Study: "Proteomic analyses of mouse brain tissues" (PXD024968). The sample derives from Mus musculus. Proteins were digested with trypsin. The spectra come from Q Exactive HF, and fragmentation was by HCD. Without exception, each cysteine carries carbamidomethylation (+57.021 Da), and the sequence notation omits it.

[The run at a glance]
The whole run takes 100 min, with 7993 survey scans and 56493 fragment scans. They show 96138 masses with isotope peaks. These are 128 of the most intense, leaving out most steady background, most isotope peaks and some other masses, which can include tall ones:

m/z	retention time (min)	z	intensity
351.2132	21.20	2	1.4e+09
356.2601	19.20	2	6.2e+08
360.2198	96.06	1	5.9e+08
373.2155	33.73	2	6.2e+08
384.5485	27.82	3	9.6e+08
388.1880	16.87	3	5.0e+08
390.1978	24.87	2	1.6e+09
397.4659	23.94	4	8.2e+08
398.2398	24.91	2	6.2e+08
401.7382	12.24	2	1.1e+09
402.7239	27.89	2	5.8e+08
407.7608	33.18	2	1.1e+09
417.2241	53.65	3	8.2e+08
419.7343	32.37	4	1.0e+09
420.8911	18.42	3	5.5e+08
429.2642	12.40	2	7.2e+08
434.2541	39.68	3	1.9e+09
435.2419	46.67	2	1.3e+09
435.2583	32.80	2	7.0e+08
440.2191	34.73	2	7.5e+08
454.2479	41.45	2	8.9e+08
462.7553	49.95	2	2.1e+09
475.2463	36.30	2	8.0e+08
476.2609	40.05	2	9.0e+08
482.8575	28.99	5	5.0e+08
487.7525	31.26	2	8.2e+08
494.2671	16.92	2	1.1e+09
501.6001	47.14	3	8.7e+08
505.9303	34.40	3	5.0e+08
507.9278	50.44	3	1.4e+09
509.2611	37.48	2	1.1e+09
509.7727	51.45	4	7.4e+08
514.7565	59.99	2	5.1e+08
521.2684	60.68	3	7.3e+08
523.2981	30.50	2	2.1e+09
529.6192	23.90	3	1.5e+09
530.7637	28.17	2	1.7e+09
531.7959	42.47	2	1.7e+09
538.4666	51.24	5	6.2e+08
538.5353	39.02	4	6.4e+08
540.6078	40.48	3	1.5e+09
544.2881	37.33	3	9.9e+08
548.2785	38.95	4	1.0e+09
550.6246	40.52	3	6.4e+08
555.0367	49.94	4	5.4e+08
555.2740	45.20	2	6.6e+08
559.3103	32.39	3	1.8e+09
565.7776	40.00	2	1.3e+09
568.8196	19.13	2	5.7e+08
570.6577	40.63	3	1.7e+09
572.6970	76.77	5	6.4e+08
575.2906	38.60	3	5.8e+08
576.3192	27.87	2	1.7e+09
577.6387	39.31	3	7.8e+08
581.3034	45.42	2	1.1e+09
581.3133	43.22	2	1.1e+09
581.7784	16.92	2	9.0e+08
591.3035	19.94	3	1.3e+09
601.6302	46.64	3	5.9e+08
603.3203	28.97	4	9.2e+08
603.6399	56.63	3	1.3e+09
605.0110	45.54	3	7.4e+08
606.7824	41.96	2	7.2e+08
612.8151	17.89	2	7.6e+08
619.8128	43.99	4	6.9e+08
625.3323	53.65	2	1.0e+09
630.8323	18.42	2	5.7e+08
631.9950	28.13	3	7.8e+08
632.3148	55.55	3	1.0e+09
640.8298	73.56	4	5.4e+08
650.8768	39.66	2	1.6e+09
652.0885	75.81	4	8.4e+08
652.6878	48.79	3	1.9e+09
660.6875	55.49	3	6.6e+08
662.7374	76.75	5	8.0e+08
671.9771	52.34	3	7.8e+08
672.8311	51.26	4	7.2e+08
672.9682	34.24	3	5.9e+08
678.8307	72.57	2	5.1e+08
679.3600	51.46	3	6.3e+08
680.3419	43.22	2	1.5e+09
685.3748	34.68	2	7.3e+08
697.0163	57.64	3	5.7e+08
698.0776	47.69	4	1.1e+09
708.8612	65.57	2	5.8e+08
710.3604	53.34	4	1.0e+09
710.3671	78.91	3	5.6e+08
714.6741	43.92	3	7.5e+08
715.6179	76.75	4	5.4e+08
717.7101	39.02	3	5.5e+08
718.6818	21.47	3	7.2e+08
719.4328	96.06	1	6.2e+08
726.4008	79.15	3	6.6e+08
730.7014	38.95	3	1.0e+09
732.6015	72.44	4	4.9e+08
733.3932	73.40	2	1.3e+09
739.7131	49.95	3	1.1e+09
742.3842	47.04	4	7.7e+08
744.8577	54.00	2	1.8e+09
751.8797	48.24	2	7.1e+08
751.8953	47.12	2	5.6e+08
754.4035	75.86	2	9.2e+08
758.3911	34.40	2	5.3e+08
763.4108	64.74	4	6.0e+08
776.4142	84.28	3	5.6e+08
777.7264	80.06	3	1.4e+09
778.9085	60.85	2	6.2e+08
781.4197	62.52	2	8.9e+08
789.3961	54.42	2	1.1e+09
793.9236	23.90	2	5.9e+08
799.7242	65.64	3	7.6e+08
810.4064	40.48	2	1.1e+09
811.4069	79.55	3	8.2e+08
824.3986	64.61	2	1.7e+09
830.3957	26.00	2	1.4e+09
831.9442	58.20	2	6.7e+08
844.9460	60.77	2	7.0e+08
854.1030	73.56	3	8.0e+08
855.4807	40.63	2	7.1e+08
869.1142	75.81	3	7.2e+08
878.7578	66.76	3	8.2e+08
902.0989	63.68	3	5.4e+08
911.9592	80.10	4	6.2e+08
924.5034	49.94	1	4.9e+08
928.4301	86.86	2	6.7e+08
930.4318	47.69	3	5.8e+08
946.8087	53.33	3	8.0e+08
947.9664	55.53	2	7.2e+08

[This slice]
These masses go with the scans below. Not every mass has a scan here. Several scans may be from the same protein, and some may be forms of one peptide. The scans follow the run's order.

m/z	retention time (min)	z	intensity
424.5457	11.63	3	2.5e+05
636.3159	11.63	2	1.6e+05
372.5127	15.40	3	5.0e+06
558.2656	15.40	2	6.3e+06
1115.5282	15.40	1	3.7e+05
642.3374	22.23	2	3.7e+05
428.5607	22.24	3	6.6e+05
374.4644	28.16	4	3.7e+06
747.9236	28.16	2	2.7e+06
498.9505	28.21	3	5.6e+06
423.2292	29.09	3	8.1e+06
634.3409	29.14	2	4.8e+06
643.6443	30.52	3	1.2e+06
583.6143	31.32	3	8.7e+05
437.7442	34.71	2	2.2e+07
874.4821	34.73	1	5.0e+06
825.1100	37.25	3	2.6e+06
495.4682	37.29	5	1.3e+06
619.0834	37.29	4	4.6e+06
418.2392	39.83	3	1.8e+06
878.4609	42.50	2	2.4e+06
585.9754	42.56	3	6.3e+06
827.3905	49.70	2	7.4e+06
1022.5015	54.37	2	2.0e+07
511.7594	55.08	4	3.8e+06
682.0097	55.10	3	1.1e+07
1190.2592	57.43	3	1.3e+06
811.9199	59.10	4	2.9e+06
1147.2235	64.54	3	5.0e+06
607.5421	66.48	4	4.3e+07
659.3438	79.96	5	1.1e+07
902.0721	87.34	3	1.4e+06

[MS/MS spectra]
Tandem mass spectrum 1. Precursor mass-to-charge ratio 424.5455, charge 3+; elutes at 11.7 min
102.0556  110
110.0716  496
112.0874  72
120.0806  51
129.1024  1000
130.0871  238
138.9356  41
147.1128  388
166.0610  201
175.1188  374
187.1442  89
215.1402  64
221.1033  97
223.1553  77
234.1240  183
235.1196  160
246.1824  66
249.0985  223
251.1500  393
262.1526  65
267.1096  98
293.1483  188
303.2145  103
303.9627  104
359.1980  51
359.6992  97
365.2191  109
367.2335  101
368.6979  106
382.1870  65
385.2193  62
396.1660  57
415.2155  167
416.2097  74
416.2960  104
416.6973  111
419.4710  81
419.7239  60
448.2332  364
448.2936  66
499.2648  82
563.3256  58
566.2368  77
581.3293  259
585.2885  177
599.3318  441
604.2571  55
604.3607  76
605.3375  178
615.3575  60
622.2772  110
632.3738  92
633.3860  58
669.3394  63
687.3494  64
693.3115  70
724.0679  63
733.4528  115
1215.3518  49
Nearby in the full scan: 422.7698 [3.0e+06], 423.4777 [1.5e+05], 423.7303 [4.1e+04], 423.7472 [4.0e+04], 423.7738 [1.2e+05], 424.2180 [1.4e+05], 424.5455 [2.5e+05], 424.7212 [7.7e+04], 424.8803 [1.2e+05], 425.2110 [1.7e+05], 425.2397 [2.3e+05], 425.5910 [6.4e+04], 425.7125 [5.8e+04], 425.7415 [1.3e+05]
Labelled peaks: 175.1188 -> y1 +R; 262.1526 -> y2 +S; 448.2332 -> y3 +W; 585.2885 -> y4 +H; 293.1483 -> y4++; 385.2193 -> b3 +REV; 499.2648 -> b4 +N; 687.3494 -> b6 +ST; 669.3394 -> b6-H2O; 102.0556 -> Imm-E; 110.0716 -> Imm-H; 112.0874 -> Imm-R-NH3
Proposed sequence: REVNSTHWSR
Estimated probability: 99%
Not ruled out: none in contention
Source protein: Titin (Ttn, A2ASS6)

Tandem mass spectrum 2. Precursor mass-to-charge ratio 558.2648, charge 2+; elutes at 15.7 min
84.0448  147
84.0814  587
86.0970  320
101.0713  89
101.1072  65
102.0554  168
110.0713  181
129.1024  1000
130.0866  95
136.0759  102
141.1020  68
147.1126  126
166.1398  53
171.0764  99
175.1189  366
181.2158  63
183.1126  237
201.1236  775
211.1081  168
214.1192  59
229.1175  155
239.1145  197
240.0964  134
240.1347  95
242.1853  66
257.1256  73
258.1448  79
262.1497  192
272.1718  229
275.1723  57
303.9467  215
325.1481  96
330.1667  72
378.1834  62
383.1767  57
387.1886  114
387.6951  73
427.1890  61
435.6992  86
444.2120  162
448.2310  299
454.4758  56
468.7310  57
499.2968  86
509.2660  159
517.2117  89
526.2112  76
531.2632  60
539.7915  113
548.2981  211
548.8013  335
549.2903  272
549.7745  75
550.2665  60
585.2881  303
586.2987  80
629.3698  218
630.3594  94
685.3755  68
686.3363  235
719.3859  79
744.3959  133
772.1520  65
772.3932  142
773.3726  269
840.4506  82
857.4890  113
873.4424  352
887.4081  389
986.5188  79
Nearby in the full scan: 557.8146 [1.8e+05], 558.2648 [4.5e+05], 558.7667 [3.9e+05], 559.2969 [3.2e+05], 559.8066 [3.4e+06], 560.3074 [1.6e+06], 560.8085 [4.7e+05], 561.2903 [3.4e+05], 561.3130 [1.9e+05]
Compared with scan 1, this peptide measures about 156.10 Da lighter. Shared peaks include that scan's y1, y2, y3 and y4. Moved by the same mass: scan 1's b3 to 229.1175 (b2 here).
Labelled peaks: 175.1189 -> y1 +R; 262.1497 -> y2 +S; 448.2310 -> y3 +W; 585.2881 -> y4 +H; 686.3363 -> y5 +T; 773.3726 -> y6 +S; 387.1886 -> y6++; 887.4081 -> y7 +N; 444.2120 -> y7++; 229.1175 -> b2 +EV; 378.1834 -> y6-H2O++; 435.6992 -> y7-NH3++; 211.1081 -> b2-H2O; 325.1481 -> b3-H2O; 102.0554 -> a1; 201.1236 -> a2; 84.0448 -> Imm-E-H2O; 110.0713 -> Imm-H
Proposed sequence: EVNSTHWSR
Estimated probability: 99%
Not ruled out: none in contention
Source protein: Titin (Ttn, A2ASS6)

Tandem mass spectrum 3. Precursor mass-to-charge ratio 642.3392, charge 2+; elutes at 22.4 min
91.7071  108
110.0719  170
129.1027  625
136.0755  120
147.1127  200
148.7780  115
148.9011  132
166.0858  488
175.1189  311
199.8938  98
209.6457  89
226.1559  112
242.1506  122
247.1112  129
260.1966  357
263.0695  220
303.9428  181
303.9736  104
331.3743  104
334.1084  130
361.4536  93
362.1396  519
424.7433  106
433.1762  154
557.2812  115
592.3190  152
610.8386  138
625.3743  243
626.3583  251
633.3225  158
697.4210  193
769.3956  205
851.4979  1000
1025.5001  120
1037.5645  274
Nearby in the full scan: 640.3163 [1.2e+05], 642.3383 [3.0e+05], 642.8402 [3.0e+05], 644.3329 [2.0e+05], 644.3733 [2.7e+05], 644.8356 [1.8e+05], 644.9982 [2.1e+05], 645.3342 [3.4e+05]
Labelled peaks: 147.1127 -> y1 +K; 260.1966 -> y2 +L; 697.4210 -> y6; 851.4979 -> y8 +PG; 1037.5645 -> y10 +DA; 247.1112 -> b2 +VM[+15.9949]; 362.1396 -> b3 +D; 433.1762 -> b4 +A; 129.1027 -> y1-H2O; 334.1084 -> int. M[+15.9949]DA
Proposed sequence: VM[+15.9949]DAPGPPKDLK
Estimated probability: 99%
Not ruled out: none in contention
Source protein: Titin (Ttn, A2ASS6)

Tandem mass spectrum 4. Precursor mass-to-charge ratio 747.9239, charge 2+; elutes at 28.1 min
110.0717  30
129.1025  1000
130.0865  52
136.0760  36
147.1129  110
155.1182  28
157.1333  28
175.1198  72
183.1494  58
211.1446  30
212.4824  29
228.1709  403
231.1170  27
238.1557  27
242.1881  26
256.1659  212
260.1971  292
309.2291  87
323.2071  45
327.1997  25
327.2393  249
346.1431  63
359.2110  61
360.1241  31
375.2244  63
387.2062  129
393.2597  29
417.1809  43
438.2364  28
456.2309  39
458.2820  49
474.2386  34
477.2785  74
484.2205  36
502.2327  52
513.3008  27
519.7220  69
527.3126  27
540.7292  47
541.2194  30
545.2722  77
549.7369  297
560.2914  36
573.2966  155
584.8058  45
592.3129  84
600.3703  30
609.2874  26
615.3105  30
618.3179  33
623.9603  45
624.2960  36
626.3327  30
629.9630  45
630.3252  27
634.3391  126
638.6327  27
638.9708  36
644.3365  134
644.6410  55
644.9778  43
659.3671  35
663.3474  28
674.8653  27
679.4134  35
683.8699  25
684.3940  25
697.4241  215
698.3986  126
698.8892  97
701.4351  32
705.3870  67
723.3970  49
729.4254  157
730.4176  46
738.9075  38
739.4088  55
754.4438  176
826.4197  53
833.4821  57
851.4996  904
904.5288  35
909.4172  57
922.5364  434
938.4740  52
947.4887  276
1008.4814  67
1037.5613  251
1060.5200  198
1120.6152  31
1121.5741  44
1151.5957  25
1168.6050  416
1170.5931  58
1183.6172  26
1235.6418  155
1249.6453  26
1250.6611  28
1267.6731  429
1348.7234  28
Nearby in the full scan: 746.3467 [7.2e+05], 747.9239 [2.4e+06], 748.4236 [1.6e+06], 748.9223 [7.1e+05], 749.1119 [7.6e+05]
Compared with scan 3, the neutral mass is about 211.17 Da heavier. Recurring here: scan 3's y1, y2, y6, y8 and y10. Moved by the same mass: that scan's b2 to 458.2820 (b4 here).
Labelled peaks: 147.1129 -> y1 +K; 260.1971 -> y2 +L; 375.2244 -> y3 +D; 600.3703 -> y5 +PK; 697.4241 -> y6 +P; 754.4438 -> y7 +G; 851.4996 -> y8 +P; 922.5364 -> y9 +A; 1037.5613 -> y10 +D; 1168.6050 -> y11 +M; 584.8058 -> y11++; 1267.6731 -> y12 +V; 634.3391 -> y12++; 228.1709 -> b2 +VK; 327.2393 -> b3 +V; 458.2820 -> b4 +M; 1120.6152 -> b11; 1235.6418 -> b12 +D; 1348.7234 -> b13 +L; 674.8653 -> b13++; 129.1025 -> y1-H2O; 130.0865 -> y1-NH3; 242.1881 -> y2-H2O; 679.4134 -> y6-H2O; 833.4821 -> y8-H2O; 904.5288 -> y9-H2O; 211.1446 -> b2-NH3; 309.2291 -> b3-H2O; 626.3327 -> b6-H2O; 739.4088 -> precursor-NH3++; 231.1170 -> int. VM; 323.2071 -> int. PPK; 346.1431 -> int. VMD; 359.2110 -> int. KVM; 417.1809 -> int. VMDA; 438.2364 -> int. PPKD; 474.2386 -> int. KVMD; 477.2785 -> int. PGPPK; 592.3129 -> int. PGPPKD
Proposed sequence: VKVMDAPGPPKDLK
Estimated probability: 99%
Not ruled out: none in contention
Source protein: Titin (Ttn, A2ASS6)

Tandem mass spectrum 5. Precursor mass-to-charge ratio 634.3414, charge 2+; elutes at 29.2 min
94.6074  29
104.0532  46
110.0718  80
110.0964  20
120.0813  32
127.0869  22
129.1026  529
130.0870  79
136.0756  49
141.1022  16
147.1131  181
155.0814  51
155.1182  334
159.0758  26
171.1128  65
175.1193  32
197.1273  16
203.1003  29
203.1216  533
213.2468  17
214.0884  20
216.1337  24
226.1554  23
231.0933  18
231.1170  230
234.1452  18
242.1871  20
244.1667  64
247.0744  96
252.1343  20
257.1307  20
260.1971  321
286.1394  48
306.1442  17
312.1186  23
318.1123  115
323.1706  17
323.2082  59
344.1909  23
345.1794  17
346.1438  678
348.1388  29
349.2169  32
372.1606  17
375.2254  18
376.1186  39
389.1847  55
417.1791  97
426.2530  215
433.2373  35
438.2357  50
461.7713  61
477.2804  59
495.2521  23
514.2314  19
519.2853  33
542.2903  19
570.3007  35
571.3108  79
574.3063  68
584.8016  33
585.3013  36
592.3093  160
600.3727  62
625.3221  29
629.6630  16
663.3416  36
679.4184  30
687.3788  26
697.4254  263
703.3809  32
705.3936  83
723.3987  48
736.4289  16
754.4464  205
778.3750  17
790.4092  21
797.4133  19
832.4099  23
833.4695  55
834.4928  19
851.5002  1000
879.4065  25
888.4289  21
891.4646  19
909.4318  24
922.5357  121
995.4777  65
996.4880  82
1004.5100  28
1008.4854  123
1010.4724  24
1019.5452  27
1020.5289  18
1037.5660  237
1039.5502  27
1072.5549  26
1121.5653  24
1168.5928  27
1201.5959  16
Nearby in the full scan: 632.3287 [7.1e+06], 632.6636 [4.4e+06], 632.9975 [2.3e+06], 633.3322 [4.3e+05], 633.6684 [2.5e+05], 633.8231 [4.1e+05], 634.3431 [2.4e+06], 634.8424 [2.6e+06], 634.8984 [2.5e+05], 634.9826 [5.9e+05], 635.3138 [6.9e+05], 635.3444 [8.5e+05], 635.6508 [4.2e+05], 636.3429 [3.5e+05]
Compared with scan 3, the neutral mass is about 16.00 Da lighter. Shared peaks include scan 3's y1, y2, y6, y8 and y10. Shifted by that mass: scan 3's b2 to 231.1170, b3 to 346.1438, b4 to 417.1791.
Labelled peaks: 147.1131 -> y1 +K; 260.1971 -> y2 +L; 375.2254 -> y3 +D; 600.3727 -> y5 +PK; 697.4254 -> y6 +P; 349.2169 -> y6++; 754.4464 -> y7 +G; 851.5002 -> y8 +P; 426.2530 -> y8++; 922.5357 -> y9 +A; 461.7713 -> y9++; 1037.5660 -> y10 +D; 519.2853 -> y10++; 584.8016 -> y11++ +M; 231.1170 -> b2 +VM; 346.1438 -> b3 +D; 417.1791 -> b4 +A; 514.2314 -> b5 +P; 1008.4854 -> b10; 1121.5653 -> b11 +L; 129.1026 -> y1-H2O; 130.0870 -> y1-NH3; 242.1871 -> y2-H2O; 679.4184 -> y6-H2O; 736.4289 -> y7-H2O; 1019.5452 -> y10-H2O; 1020.5289 -> y10-NH3; 203.1216 -> a2; 389.1847 -> a4; 127.0869 -> int. PG-CO; 155.0814 -> int. PG; 226.1554 -> int. PK; 247.0744 -> int. MD; 252.1343 -> int. PGP; 318.1123 -> int. MDA; 323.1706 -> int. APGP; 323.2082 -> int. PPK; 438.2357 -> int. PPKD; 477.2804 -> int. PGPPK; 592.3093 -> int. PGPPKD; 104.0532 -> Imm-M; 585.3013 -> y11++ isotope
Proposed sequence: VMDAPGPPKDLK
Estimated probability: 99%
Not ruled out: none in contention
Source protein: Titin (Ttn, A2ASS6)

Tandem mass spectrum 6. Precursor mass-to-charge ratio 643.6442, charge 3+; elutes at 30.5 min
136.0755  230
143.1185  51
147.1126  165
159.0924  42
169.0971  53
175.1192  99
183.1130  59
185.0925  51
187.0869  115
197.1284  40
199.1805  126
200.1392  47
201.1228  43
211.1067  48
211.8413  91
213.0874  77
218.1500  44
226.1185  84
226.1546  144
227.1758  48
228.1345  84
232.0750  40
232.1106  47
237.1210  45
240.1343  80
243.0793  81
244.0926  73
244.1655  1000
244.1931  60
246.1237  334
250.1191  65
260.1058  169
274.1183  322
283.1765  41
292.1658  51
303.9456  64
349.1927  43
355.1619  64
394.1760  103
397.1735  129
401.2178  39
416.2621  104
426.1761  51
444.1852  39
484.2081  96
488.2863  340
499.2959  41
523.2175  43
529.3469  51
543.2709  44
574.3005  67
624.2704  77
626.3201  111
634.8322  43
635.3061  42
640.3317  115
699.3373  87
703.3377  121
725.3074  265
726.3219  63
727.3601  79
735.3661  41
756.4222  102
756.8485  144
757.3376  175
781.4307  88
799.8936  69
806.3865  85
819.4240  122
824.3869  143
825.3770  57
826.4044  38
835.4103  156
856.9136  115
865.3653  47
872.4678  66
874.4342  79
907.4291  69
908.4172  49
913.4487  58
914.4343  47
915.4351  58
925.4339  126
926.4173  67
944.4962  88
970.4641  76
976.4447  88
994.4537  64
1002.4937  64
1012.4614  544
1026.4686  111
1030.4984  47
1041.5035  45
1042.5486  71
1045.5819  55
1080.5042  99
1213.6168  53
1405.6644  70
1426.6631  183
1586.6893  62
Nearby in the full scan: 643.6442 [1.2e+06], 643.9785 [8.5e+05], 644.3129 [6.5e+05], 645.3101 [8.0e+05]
Labelled peaks: 147.1126 -> y1 +K; 244.1655 -> y2 +P; 543.2709 -> y5 +PSD; 640.3317 -> y6 +P; 727.3601 -> y7 +S; 874.4342 -> y8 +F; 1213.6168 -> y12; 735.3661 -> y15++ +NAA; 799.8936 -> y16++ +E; 835.4103 -> y17++ +A; 915.4351 -> y18++ +C; 260.1058 -> b2 +VC; 226.1546 -> y2-H2O; 826.4044 -> y17-H2O++; 232.1106 -> a2; 226.1185 -> int. AGP; 283.1765 -> int. PGK; 397.1735 -> int. PPSD
Proposed sequence: VCAENAAGPGKFSPPSDPK
Estimated probability: 99%
Not ruled out: none in contention
Source protein: Titin (Ttn, A2ASS6)
Probable second peptide in the scan: SWSTVTTECSK [z=2] - 274.1183 -> b2; 394.1760 -> y3; 523.2175 -> y4; 725.3074 -> y6; 925.4339 -> y8; 1012.4614 -> y9

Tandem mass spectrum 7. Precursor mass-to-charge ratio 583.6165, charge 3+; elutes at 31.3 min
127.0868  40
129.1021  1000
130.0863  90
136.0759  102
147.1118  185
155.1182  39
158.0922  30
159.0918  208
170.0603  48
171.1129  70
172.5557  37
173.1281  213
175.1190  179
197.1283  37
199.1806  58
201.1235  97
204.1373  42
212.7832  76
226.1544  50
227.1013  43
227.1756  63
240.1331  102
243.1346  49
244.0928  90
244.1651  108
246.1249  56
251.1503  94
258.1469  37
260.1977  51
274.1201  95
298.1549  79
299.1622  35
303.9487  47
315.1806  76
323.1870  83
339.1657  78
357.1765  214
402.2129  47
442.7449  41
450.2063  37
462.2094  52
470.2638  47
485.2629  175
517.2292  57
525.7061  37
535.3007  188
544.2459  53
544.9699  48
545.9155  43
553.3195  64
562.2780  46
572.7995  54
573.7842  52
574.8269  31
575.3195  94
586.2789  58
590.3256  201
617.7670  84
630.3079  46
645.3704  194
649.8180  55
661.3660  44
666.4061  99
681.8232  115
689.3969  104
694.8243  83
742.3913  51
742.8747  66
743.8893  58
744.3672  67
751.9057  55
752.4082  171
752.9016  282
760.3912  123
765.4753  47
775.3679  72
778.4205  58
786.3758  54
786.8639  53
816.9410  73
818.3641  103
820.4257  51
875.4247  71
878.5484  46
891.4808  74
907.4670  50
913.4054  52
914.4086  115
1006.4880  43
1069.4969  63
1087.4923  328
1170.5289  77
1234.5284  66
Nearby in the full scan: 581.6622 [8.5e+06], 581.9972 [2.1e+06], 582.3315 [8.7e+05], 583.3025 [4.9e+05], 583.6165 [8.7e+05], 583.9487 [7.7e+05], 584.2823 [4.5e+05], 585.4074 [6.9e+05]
Labelled peaks: 147.1118 -> y1 +K; 260.1977 -> y2 +I; 645.3704 -> y6; 323.1870 -> y6++; 760.3912 -> y7 +D; 875.4247 -> y8 +D; 1087.4923 -> y10 +PD; 544.2459 -> y10++; 1234.5284 -> y11 +M[+15.9949]; 617.7670 -> y11++; 681.8232 -> y12++ +K; 818.3641 -> y14++ +SW; 545.9155 -> y14+++; 201.1235 -> b2 +LS; 129.1021 -> y1-H2O; 130.0863 -> y1-NH3; 742.3913 -> y7-H2O; 1069.4969 -> y10-H2O; 1170.5289 -> y11-CH4SO; 649.8180 -> y12-CH4SO++; 786.3758 -> y14-CH4SO++; 173.1281 -> a2; 562.2780 -> precursor-CH4SO+++; 402.2129 -> int. SWK; 159.0918 -> Imm-W
Proposed sequence: LSWKM[+15.9949]PDDDGGDRIK
Estimated probability: 99%
Not ruled out: none in contention
Source protein: Titin (Ttn, A2ASS6)

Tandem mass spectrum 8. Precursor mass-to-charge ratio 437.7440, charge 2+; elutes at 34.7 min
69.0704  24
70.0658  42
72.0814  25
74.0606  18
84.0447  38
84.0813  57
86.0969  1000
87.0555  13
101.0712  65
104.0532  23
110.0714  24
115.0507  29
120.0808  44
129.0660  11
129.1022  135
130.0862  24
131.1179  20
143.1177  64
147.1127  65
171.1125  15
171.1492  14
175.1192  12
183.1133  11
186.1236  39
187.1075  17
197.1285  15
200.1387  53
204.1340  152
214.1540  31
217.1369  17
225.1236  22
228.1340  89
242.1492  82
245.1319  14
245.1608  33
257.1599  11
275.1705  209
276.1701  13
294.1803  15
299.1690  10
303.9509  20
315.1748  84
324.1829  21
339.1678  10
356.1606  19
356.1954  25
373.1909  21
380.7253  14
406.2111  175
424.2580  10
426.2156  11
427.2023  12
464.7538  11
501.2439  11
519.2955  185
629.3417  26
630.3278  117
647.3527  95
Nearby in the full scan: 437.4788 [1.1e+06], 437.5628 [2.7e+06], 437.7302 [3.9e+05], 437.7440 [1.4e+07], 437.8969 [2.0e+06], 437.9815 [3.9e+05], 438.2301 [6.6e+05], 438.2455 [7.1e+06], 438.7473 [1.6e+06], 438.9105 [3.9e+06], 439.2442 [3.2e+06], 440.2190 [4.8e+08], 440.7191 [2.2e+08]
Labelled peaks: 147.1127 -> y1 +K; 204.1340 -> y2 +G; 275.1705 -> y3 +A; 406.2111 -> y4 +M; 519.2955 -> y5 +I; 647.3527 -> y6 +Q; 324.1829 -> y6++; 380.7253 -> y7++ +I; 115.0507 -> b2 +GG; 228.1340 -> b3 +I; 356.1954 -> b4 +Q; 129.1022 -> y1-H2O; 130.0862 -> y1-NH3; 186.1236 -> y2-H2O; 187.1075 -> y2-NH3; 257.1599 -> y3-H2O; 630.3278 -> y6-NH3; 339.1678 -> b4-NH3; 87.0555 -> a2; 200.1387 -> a3; 129.0660 -> int. AG; 143.1177 -> int. GI-CO; 171.1125 -> int. GI; 214.1540 -> int. IQ-CO; 217.1369 -> int. IM-CO; 242.1492 -> int. IQ; 245.1319 -> int. IM; 299.1690 -> int. GIQ; 373.1909 -> int. QIM; 84.0447 -> Imm-Q-NH3; 84.0813 -> Imm-K-NH3; 86.0969 -> Imm-L/I; 101.0712 -> Imm-Q; 104.0532 -> Imm-M
Proposed sequence: GGIQIMAGK
Estimated probability: 99%
Not ruled out: none in contention
Source protein: Titin (Ttn, A2ASS6)

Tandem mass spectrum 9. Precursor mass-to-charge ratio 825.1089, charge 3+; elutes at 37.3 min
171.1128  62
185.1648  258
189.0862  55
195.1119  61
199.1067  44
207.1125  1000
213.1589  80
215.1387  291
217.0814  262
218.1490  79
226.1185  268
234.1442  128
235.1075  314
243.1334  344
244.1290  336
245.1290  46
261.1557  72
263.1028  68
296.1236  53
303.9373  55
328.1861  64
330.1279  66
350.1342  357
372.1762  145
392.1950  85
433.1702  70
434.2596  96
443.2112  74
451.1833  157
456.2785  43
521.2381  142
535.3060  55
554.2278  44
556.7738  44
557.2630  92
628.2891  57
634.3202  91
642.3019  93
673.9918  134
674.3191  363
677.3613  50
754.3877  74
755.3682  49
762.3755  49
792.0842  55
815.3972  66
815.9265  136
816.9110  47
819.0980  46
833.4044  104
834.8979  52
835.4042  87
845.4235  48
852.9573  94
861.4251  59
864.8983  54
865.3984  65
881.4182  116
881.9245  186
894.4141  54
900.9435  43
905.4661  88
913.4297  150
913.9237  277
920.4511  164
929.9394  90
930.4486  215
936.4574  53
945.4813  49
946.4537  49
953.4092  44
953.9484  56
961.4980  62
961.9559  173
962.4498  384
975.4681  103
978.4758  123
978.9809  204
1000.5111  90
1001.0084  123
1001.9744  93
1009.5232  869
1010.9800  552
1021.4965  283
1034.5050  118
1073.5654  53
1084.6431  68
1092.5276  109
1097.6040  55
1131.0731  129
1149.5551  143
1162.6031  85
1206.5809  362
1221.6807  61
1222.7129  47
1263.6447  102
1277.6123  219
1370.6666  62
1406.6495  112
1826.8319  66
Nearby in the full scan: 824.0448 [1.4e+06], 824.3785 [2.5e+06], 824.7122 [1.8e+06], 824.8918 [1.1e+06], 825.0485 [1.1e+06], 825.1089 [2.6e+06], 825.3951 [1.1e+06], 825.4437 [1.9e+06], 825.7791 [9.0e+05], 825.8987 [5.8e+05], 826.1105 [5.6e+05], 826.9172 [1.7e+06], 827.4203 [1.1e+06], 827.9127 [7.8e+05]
Labelled peaks: 218.1490 -> y2 +AK; 677.3613 -> y6; 905.4661 -> y8 +EV; 1034.5050 -> y9 +E; 1162.6031 -> y10 +K; 1263.6447 -> y11 +T; 852.9573 -> y15++; 1009.5232 -> y18++ +PTD; 1073.5654 -> y19++ +K; 1131.0731 -> y20++ +D; 754.3877 -> y20+++; 792.0842 -> y21+++ +I; 213.1589 -> b2 +VI; 328.1861 -> b3 +D; 456.2785 -> b4 +K; 1000.5111 -> y18-H2O++; 1001.0084 -> y18-NH3++; 185.1648 -> a2; 819.0980 -> precursor-H2O+++
Proposed sequence: VIDKPTDTLNITKEEVSRSEAK
Estimated probability: 99%
Not ruled out: none in contention
Source protein: Titin (Ttn, A2ASS6)
Probable second peptide in the scan: LEEAGGATSAQIEMNK [z=2] - 243.1334 -> b2; 261.1557 -> y2; 372.1762 -> b3; 392.1950 -> y3; 443.2112 -> b4; 521.2381 -> y4; 628.2891 -> b7; 634.3202 -> y5; 762.3755 -> y6; 920.4511 -> y8; 1021.4965 -> y9; 1092.5276 -> y10; 1149.5551 -> y11; 1206.5809 -> y12; 1277.6123 -> y13; 1406.6495 -> y14

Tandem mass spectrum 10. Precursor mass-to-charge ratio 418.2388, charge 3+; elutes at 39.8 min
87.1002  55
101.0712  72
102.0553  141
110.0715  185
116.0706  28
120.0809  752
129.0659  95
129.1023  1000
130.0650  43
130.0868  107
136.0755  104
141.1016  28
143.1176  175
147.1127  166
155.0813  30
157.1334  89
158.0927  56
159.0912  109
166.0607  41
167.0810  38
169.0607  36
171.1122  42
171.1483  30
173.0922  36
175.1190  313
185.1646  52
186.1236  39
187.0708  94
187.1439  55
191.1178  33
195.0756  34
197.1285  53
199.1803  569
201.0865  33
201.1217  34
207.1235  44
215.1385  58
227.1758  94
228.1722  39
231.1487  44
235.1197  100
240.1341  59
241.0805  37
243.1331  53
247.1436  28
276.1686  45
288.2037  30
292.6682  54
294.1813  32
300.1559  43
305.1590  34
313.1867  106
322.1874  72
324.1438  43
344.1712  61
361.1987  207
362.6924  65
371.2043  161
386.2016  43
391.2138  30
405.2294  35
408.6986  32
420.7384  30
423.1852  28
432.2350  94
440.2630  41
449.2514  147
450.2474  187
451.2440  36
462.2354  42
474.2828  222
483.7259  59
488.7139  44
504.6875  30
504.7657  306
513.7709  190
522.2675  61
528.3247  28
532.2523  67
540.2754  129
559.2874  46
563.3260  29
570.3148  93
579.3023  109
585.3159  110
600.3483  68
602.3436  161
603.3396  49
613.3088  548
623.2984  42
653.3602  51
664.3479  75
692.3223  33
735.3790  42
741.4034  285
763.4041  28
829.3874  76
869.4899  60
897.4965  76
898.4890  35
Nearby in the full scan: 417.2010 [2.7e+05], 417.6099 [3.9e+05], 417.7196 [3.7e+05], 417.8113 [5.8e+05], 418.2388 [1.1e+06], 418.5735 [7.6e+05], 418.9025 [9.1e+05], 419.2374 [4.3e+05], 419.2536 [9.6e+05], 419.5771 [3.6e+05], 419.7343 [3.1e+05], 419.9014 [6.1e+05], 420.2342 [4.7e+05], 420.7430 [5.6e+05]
Labelled peaks: 175.1190 -> y1 +R; 322.1874 -> y2 +F; 450.2474 -> y3 +Q; 613.3088 -> y4 +Y; 741.4034 -> y5 +K; 371.2043 -> y5++; 420.7384 -> y6++ +V; 897.4965 -> y7 +G; 449.2514 -> y7++; 513.7709 -> y8++ +E; 570.3148 -> y9++ +I; 227.1758 -> b2 +LI; 158.0927 -> y1-NH3; 305.1590 -> y2-NH3; 432.2350 -> y3-H2O; 362.6924 -> y5-NH3++; 504.7657 -> y8-H2O++; 199.1803 -> a2; 169.0607 -> int. EG-H2O; 187.0708 -> int. EG; 215.1385 -> int. IE-CO; 228.1722 -> int. VK; 243.1331 -> int. IE; 300.1559 -> int. IEG; 101.0712 -> Imm-Q; 102.0553 -> Imm-E; 120.0809 -> Imm-F; 136.0755 -> Imm-Y
Proposed sequence: LIEGVKYQFR
Estimated probability: 99%
Not ruled out: none in contention
Source protein: Titin (Ttn, A2ASS6)

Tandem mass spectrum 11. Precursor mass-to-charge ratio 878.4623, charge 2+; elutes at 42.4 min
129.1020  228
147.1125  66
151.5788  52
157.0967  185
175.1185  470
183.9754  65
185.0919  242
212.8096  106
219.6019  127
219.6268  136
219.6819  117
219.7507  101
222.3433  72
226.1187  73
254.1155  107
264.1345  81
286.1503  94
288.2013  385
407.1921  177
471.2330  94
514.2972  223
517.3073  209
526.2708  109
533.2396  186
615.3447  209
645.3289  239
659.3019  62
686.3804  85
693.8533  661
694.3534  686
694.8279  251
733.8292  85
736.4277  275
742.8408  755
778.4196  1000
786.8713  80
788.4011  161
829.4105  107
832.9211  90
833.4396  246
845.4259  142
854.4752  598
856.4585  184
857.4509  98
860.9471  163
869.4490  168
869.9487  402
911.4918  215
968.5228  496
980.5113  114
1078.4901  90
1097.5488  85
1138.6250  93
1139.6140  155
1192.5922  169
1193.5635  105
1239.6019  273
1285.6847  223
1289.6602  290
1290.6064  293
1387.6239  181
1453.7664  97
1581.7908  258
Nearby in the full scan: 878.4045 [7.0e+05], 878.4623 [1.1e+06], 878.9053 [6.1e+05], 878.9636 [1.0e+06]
Labelled peaks: 175.1185 -> y1 +R; 517.3073 -> y4 +TIQ; 911.4918 -> y8; 968.5228 -> y9 +G; 1138.6250 -> y11 +GI; 1285.6847 -> y12 +F; 778.4196 -> y14++ +NR; 471.2330 -> b4; 788.4011 -> b7 +FGI; 845.4259 -> b8 +G; 1239.6019 -> b12; 1581.7908 -> b15 +TIQ; 286.1503 -> y2-NH3; 869.4490 -> precursor-H2O++; 869.9487 -> precursor-NH3++
Proposed sequence: AENRFGIGPPAETIQR
Estimated probability: 99%
Not ruled out: none in contention
Source protein: Titin (Ttn, A2ASS6)

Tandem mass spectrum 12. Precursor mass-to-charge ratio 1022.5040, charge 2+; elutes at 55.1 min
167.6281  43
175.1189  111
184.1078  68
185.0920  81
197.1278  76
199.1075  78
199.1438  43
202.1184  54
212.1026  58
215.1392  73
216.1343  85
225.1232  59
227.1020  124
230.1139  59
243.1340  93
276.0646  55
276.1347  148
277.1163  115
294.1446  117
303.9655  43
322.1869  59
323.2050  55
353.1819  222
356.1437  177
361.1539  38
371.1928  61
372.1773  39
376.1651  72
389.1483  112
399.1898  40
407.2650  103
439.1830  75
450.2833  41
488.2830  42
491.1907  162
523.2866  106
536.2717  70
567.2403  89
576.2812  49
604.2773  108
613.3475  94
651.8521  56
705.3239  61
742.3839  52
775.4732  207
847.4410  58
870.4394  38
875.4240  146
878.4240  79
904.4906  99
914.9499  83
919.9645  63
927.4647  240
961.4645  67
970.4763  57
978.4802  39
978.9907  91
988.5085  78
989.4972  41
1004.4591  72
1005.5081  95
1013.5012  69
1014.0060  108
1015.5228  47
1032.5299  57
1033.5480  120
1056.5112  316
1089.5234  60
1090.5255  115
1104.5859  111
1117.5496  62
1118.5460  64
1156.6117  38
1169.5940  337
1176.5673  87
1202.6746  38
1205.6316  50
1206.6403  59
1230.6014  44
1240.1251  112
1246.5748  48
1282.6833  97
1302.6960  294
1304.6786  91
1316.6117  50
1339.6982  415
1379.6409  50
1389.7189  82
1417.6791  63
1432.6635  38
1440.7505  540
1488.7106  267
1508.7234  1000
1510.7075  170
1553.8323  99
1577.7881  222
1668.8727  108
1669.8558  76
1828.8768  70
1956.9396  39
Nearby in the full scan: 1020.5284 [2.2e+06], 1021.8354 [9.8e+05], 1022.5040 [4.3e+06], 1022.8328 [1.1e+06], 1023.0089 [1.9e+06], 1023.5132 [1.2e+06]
Labelled peaks: 175.1189 -> y1 +R; 322.1869 -> y2 +F; 450.2833 -> y3 +K; 613.3475 -> y4 +Y; 742.3839 -> y5 +E; 870.4394 -> y6 +Q; 927.4647 -> y7 +G; 1056.5112 -> y8 +E; 1169.5940 -> y9 +I; 1282.6833 -> y10 +L; 1339.6982 -> y11 +G; 1440.7505 -> y12 +T; 1553.8323 -> y13 +I; 1668.8727 -> y14 +D; 1828.8768 -> y15 +C; 914.9499 -> y15++; 978.9907 -> y16++ +K; 216.1343 -> b2 +SK; 376.1651 -> b3 +C; 491.1907 -> b4 +D; 604.2773 -> b5 +I; 705.3239 -> b6 +T; 875.4240 -> b8 +GL; 988.5085 -> b9 +I; 1117.5496 -> b10 +E; 970.4763 -> y16-NH3++; 199.1075 -> b2-NH3; 576.2812 -> a5; 1013.5012 -> precursor-H2O++; 1014.0060 -> precursor-NH3++; 389.1483 -> int. CDI; 1118.5460 -> b10 isotope
Proposed sequence: SKCDITGLIEGQEYKFR
Estimated probability: 90%
Not ruled out: none in contention
Source protein: Titin (Ttn, A2ASS6)

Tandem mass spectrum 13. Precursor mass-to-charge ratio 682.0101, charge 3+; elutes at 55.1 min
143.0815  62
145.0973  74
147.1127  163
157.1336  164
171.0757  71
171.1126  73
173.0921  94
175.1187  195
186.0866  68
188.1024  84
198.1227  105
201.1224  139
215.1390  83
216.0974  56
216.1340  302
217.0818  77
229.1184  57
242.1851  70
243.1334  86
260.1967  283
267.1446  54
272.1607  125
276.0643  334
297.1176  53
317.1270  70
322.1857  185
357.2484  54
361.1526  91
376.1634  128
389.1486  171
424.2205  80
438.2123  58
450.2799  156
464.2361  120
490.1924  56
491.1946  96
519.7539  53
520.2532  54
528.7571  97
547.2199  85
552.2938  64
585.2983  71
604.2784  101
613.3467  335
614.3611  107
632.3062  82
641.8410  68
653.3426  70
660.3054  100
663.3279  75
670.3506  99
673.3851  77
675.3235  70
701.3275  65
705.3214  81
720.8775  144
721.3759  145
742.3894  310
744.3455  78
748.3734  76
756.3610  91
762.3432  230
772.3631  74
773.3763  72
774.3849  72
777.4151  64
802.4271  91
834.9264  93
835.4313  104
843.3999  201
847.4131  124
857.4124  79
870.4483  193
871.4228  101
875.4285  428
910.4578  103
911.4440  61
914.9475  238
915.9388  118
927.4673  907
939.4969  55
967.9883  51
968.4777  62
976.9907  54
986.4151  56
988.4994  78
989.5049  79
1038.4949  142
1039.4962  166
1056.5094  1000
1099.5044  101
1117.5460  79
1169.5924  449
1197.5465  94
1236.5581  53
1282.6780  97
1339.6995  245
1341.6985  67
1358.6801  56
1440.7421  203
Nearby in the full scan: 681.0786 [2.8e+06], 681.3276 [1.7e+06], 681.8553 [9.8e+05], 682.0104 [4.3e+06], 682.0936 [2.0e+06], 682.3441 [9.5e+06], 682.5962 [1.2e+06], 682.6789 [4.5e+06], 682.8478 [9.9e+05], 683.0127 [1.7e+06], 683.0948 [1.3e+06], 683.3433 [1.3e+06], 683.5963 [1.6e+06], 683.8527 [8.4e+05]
Same neutral mass as scan 12, in a different charge state and at about the same time. Recurring here: that scan's y6, y7, y8, y9, y10, y11, y12 and y15++.
Labelled peaks: 175.1187 -> y1 +R; 322.1857 -> y2 +F; 450.2799 -> y3 +K; 613.3467 -> y4 +Y; 742.3894 -> y5 +E; 870.4483 -> y6 +Q; 927.4673 -> y7 +G; 464.2361 -> y7++; 1056.5094 -> y8 +E; 528.7571 -> y8++; 1169.5924 -> y9 +I; 585.2983 -> y9++; 1282.6780 -> y10 +L; 641.8410 -> y10++; 1339.6995 -> y11 +G; 670.3506 -> y11++; 1440.7421 -> y12 +T; 720.8775 -> y12++; 777.4151 -> y13++ +I; 834.9264 -> y14++ +D; 914.9475 -> y15++ +C; 216.1340 -> b2 +SK; 376.1634 -> b3 +C; 491.1946 -> b4 +D; 604.2784 -> b5 +I; 705.3214 -> b6 +T; 762.3432 -> b7 +G; 875.4285 -> b8 +L; 438.2123 -> b8++; 988.4994 -> b9 +I; 1117.5460 -> b10 +E; 1038.4949 -> y8-H2O; 519.7539 -> y8-H2O++; 198.1227 -> b2-H2O; 857.4124 -> b8-H2O; 171.1126 -> int. GL; 186.0866 -> int. GQ; 201.1224 -> int. DI-CO; 215.1390 -> int. IT; 229.1184 -> int. DI; 243.1334 -> int. IE; 272.1607 -> int. ITG; 276.0643 -> int. CD; 389.1486 -> int. CDI; 490.1924 -> int. CDIT; 520.2532 -> y8-H2O++ isotope; 721.3759 -> y12++ isotope; 835.4313 -> y14++ isotope; 989.5049 -> b9 isotope; 1039.4962 -> y8-H2O isotope
Proposed sequence: SKCDITGLIEGQEYKFR
Estimated probability: 99%
Not ruled out: none in contention
Source protein: Titin (Ttn, A2ASS6)

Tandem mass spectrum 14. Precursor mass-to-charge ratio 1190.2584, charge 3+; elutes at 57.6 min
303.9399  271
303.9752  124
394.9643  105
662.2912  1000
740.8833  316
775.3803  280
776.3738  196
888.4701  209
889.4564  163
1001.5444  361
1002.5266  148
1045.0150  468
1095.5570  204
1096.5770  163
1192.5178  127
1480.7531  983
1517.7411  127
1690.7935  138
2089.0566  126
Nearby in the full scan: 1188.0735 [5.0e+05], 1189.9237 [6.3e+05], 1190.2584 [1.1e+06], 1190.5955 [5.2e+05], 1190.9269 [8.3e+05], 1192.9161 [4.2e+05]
Labelled peaks: 662.2912 -> y5; 775.3803 -> y6 +I; 888.4701 -> y7 +I; 1001.5444 -> y8 +I; 1517.7411 -> y13; 1095.5570 -> b10
Proposed sequence: KAMKDGVHDIPEDAQLETAENSSVIIIPECTR via the M+2 peak
Estimated probability: 60%
Not ruled out: another sequence or form (40%)
Source protein: Titin (Ttn, A2ASS6), if the peptide is right

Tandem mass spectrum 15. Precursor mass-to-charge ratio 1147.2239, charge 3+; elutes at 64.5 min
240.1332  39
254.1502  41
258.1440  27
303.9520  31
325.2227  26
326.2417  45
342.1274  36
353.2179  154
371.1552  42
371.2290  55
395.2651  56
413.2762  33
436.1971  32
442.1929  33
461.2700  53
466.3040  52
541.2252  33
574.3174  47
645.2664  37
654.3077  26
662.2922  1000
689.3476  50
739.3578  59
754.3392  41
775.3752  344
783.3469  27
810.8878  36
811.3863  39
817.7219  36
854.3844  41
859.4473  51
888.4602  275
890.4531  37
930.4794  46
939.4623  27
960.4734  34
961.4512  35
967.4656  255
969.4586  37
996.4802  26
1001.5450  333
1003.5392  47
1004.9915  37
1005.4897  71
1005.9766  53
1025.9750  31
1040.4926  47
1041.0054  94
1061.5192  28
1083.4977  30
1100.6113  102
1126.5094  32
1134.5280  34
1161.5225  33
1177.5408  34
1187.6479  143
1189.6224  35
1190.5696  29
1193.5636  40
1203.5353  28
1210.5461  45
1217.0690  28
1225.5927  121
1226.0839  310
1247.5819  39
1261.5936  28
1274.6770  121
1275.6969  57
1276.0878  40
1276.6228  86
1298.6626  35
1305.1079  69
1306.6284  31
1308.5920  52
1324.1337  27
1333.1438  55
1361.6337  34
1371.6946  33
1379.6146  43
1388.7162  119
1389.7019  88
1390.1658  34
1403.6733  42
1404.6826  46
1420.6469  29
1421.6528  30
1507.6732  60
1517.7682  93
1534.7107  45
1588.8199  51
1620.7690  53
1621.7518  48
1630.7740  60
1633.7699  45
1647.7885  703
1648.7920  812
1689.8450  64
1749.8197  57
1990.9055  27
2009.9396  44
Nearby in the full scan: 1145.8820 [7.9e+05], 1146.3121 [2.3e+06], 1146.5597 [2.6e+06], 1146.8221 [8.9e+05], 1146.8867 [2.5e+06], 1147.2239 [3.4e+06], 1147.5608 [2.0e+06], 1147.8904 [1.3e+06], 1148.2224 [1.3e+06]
Labelled peaks: 436.1971 -> y3 +CTR; 662.2922 -> y5 +PE; 775.3752 -> y6 +I; 888.4602 -> y7 +I; 1001.5450 -> y8 +I; 1100.6113 -> y9 +V; 1187.6479 -> y10 +S; 1274.6770 -> y11 +S; 1388.7162 -> y12 +N; 1517.7682 -> y13 +E; 1689.8450 -> y15 +TA; 739.3578 -> b7; 854.3844 -> b8 +D; 967.4656 -> b9 +I; 1193.5636 -> b11 +PE; 1308.5920 -> b12 +D; 1379.6146 -> b13 +A; 1507.6732 -> b14 +Q; 754.3392 -> b14++; 1620.7690 -> b15 +L; 810.8878 -> b15++; 1749.8197 -> b16 +E; 961.4512 -> b18++ +TA; 1025.9750 -> b19++ +E; 1126.5094 -> b21++ +NS; 1276.0878 -> b24++ +SVI; 645.2664 -> y5-NH3; 1371.6946 -> y12-NH3; 1161.5225 -> b22-NH3++; 1210.5461 -> b23-H2O++; 1324.1337 -> b25-NH3++; 326.2417 -> int. VII; 342.1274 -> int. PED; 413.2762 -> int. SVII; 541.2252 -> int. PEDAQ; 654.3077 -> int. PEDAQL; 811.3863 -> b15++ isotope
Proposed sequence: AMKDGVHDIPEDAQLETAENSSVIIIPECTR via the M+1 peak
Estimated probability: 99%
Not ruled out: none in contention
Source protein: Titin (Ttn, A2ASS6)

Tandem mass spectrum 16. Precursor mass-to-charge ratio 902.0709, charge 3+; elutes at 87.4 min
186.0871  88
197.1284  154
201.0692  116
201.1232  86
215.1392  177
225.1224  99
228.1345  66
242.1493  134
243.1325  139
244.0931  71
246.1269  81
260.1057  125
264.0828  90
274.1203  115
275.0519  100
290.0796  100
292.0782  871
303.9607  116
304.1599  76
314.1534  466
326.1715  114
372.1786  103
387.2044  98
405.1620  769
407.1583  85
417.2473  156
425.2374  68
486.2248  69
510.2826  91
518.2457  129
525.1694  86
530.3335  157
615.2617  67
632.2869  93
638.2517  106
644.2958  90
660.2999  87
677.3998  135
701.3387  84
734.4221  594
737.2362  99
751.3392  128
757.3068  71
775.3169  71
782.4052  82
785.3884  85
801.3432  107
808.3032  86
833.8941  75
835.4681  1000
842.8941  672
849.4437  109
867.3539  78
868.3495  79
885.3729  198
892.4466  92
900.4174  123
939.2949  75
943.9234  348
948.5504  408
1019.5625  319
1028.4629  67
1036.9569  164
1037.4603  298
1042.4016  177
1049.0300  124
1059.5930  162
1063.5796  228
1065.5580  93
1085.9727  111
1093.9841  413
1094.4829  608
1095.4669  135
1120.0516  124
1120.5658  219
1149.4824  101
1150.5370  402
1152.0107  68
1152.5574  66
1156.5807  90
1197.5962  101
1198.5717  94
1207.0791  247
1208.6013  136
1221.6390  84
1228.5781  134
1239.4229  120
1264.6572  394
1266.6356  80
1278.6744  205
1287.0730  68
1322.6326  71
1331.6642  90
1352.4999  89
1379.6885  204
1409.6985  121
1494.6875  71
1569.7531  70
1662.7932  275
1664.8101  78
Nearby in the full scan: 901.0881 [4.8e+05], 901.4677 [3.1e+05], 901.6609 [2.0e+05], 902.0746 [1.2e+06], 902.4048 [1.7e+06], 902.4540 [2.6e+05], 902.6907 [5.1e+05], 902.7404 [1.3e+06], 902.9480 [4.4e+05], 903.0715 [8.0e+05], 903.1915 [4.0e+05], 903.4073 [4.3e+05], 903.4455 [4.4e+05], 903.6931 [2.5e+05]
Labelled peaks: 304.1599 -> y2 +ER; 417.2473 -> y3 +I; 530.3335 -> y4 +I; 677.3998 -> y5 +F; 734.4221 -> y6 +G; 835.4681 -> y7 +T; 948.5504 -> y8 +I; 1063.5796 -> y9 +D; 1264.6572 -> y12 +GGS; 1379.6885 -> y13 +D; 1494.6875 -> y14 +D; 1662.7932 -> y16 +PA; 900.4174 -> y17++ +D[+21.9819]; 943.9234 -> y18++ +S; 1036.9569 -> y19++ +W; 1093.9841 -> y20++ +N; 1150.5370 -> y21++ +L; 1207.0791 -> y22++ +L; 1287.0730 -> y23++ +C; 292.0782 -> b2 +MC; 405.1620 -> b3 +L; 518.2457 -> b4 +L; 632.2869 -> b5 +N; 1042.4016 -> b8 +WSD[+21.9819]; 1028.4629 -> y19-NH3++; 1198.5717 -> y22-NH3++; 615.2617 -> b5-NH3; 801.3432 -> b6-NH3; 264.0828 -> a2; 197.1284 -> int. IT-H2O; 215.1392 -> int. IT; 225.1224 -> int. IE-H2O; 228.1345 -> int. LN; 243.1325 -> int. IE; 246.1269 -> int. CL-CO; 274.1203 -> int. CL; 387.2044 -> int. CLL; 525.1694 -> int. NWSD[+21.9819]; 1037.4603 -> y19++ isotope; 1094.4829 -> y20++ isotope
Proposed sequence: MCLLNWSDPADDGGSDITGFIIER with a sodium ion in place of a proton (+21.982 Da) (unlocalised)
Estimated probability: 90%
Not ruled out: none in contention
Source protein: Titin (Ttn, A2ASS6)

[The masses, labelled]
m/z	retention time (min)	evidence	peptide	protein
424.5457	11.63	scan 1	REVNSTHWSR	Ttn
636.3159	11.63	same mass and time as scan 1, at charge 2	REVNSTHWSR	Ttn
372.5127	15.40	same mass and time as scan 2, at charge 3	EVNSTHWSR	Ttn
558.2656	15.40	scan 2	EVNSTHWSR	Ttn
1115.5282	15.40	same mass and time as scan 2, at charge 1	EVNSTHWSR	Ttn
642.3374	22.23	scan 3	VM[+15.9949]DAPGPPKDLK	Ttn
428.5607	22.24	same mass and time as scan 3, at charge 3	VM[+15.9949]DAPGPPKDLK	Ttn
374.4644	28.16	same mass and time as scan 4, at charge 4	VKVMDAPGPPKDLK	Ttn
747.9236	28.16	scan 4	VKVMDAPGPPKDLK	Ttn
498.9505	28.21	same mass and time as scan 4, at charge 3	VKVMDAPGPPKDLK	Ttn
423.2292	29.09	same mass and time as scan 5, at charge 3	VMDAPGPPKDLK	Ttn
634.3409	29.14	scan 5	VMDAPGPPKDLK	Ttn
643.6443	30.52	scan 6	VCAENAAGPGKFSPPSDPK	Ttn
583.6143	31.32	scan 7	LSWKM[+15.9949]PDDDGGDRIK	Ttn
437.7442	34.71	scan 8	GGIQIMAGK	Ttn
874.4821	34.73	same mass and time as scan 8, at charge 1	GGIQIMAGK	Ttn
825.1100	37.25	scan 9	VIDKPTDTLNITKEEVSRSEAK	Ttn
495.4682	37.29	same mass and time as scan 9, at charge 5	VIDKPTDTLNITKEEVSRSEAK	Ttn
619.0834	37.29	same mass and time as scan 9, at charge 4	VIDKPTDTLNITKEEVSRSEAK	Ttn
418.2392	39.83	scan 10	LIEGVKYQFR	Ttn
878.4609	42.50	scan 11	AENRFGIGPPAETIQR	Ttn
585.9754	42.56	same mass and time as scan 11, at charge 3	AENRFGIGPPAETIQR	Ttn
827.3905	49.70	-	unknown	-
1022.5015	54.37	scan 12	SKCDITGLIEGQEYKFR	Ttn
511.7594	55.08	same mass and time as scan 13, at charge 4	SKCDITGLIEGQEYKFR	Ttn
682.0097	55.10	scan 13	SKCDITGLIEGQEYKFR	Ttn
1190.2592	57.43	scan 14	KAMKDGVHDIPEDAQLETAENSSVIIIPECTR via the M+2 peak (uncertain)	Ttn, if the peptide is right
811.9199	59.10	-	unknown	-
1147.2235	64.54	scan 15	AMKDGVHDIPEDAQLETAENSSVIIIPECTR via the M+1 peak	Ttn
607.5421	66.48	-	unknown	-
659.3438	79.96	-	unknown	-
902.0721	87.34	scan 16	MCLLNWSDPADDGGSDITGFIIER + a sodium ion in place of a proton (+21.982 Da) (site open)	Ttn

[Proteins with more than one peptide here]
- Scans 1, 2, 3, 4, 5, 6, 7, 8, 9, 10, 11, 12, 13, 15 and 16: 13 peptides of Titin (Ttn, A2ASS6). These scans cover residues 16730-16739, 16765-16783, 16901-16909, 17001-17024, 17041-17057, 17227-17248, 17457-17466, 17642-17672, 17695-17708, 17719-17733 and 17776-17791 of its 35213 residues. Scan 14 may belong here too.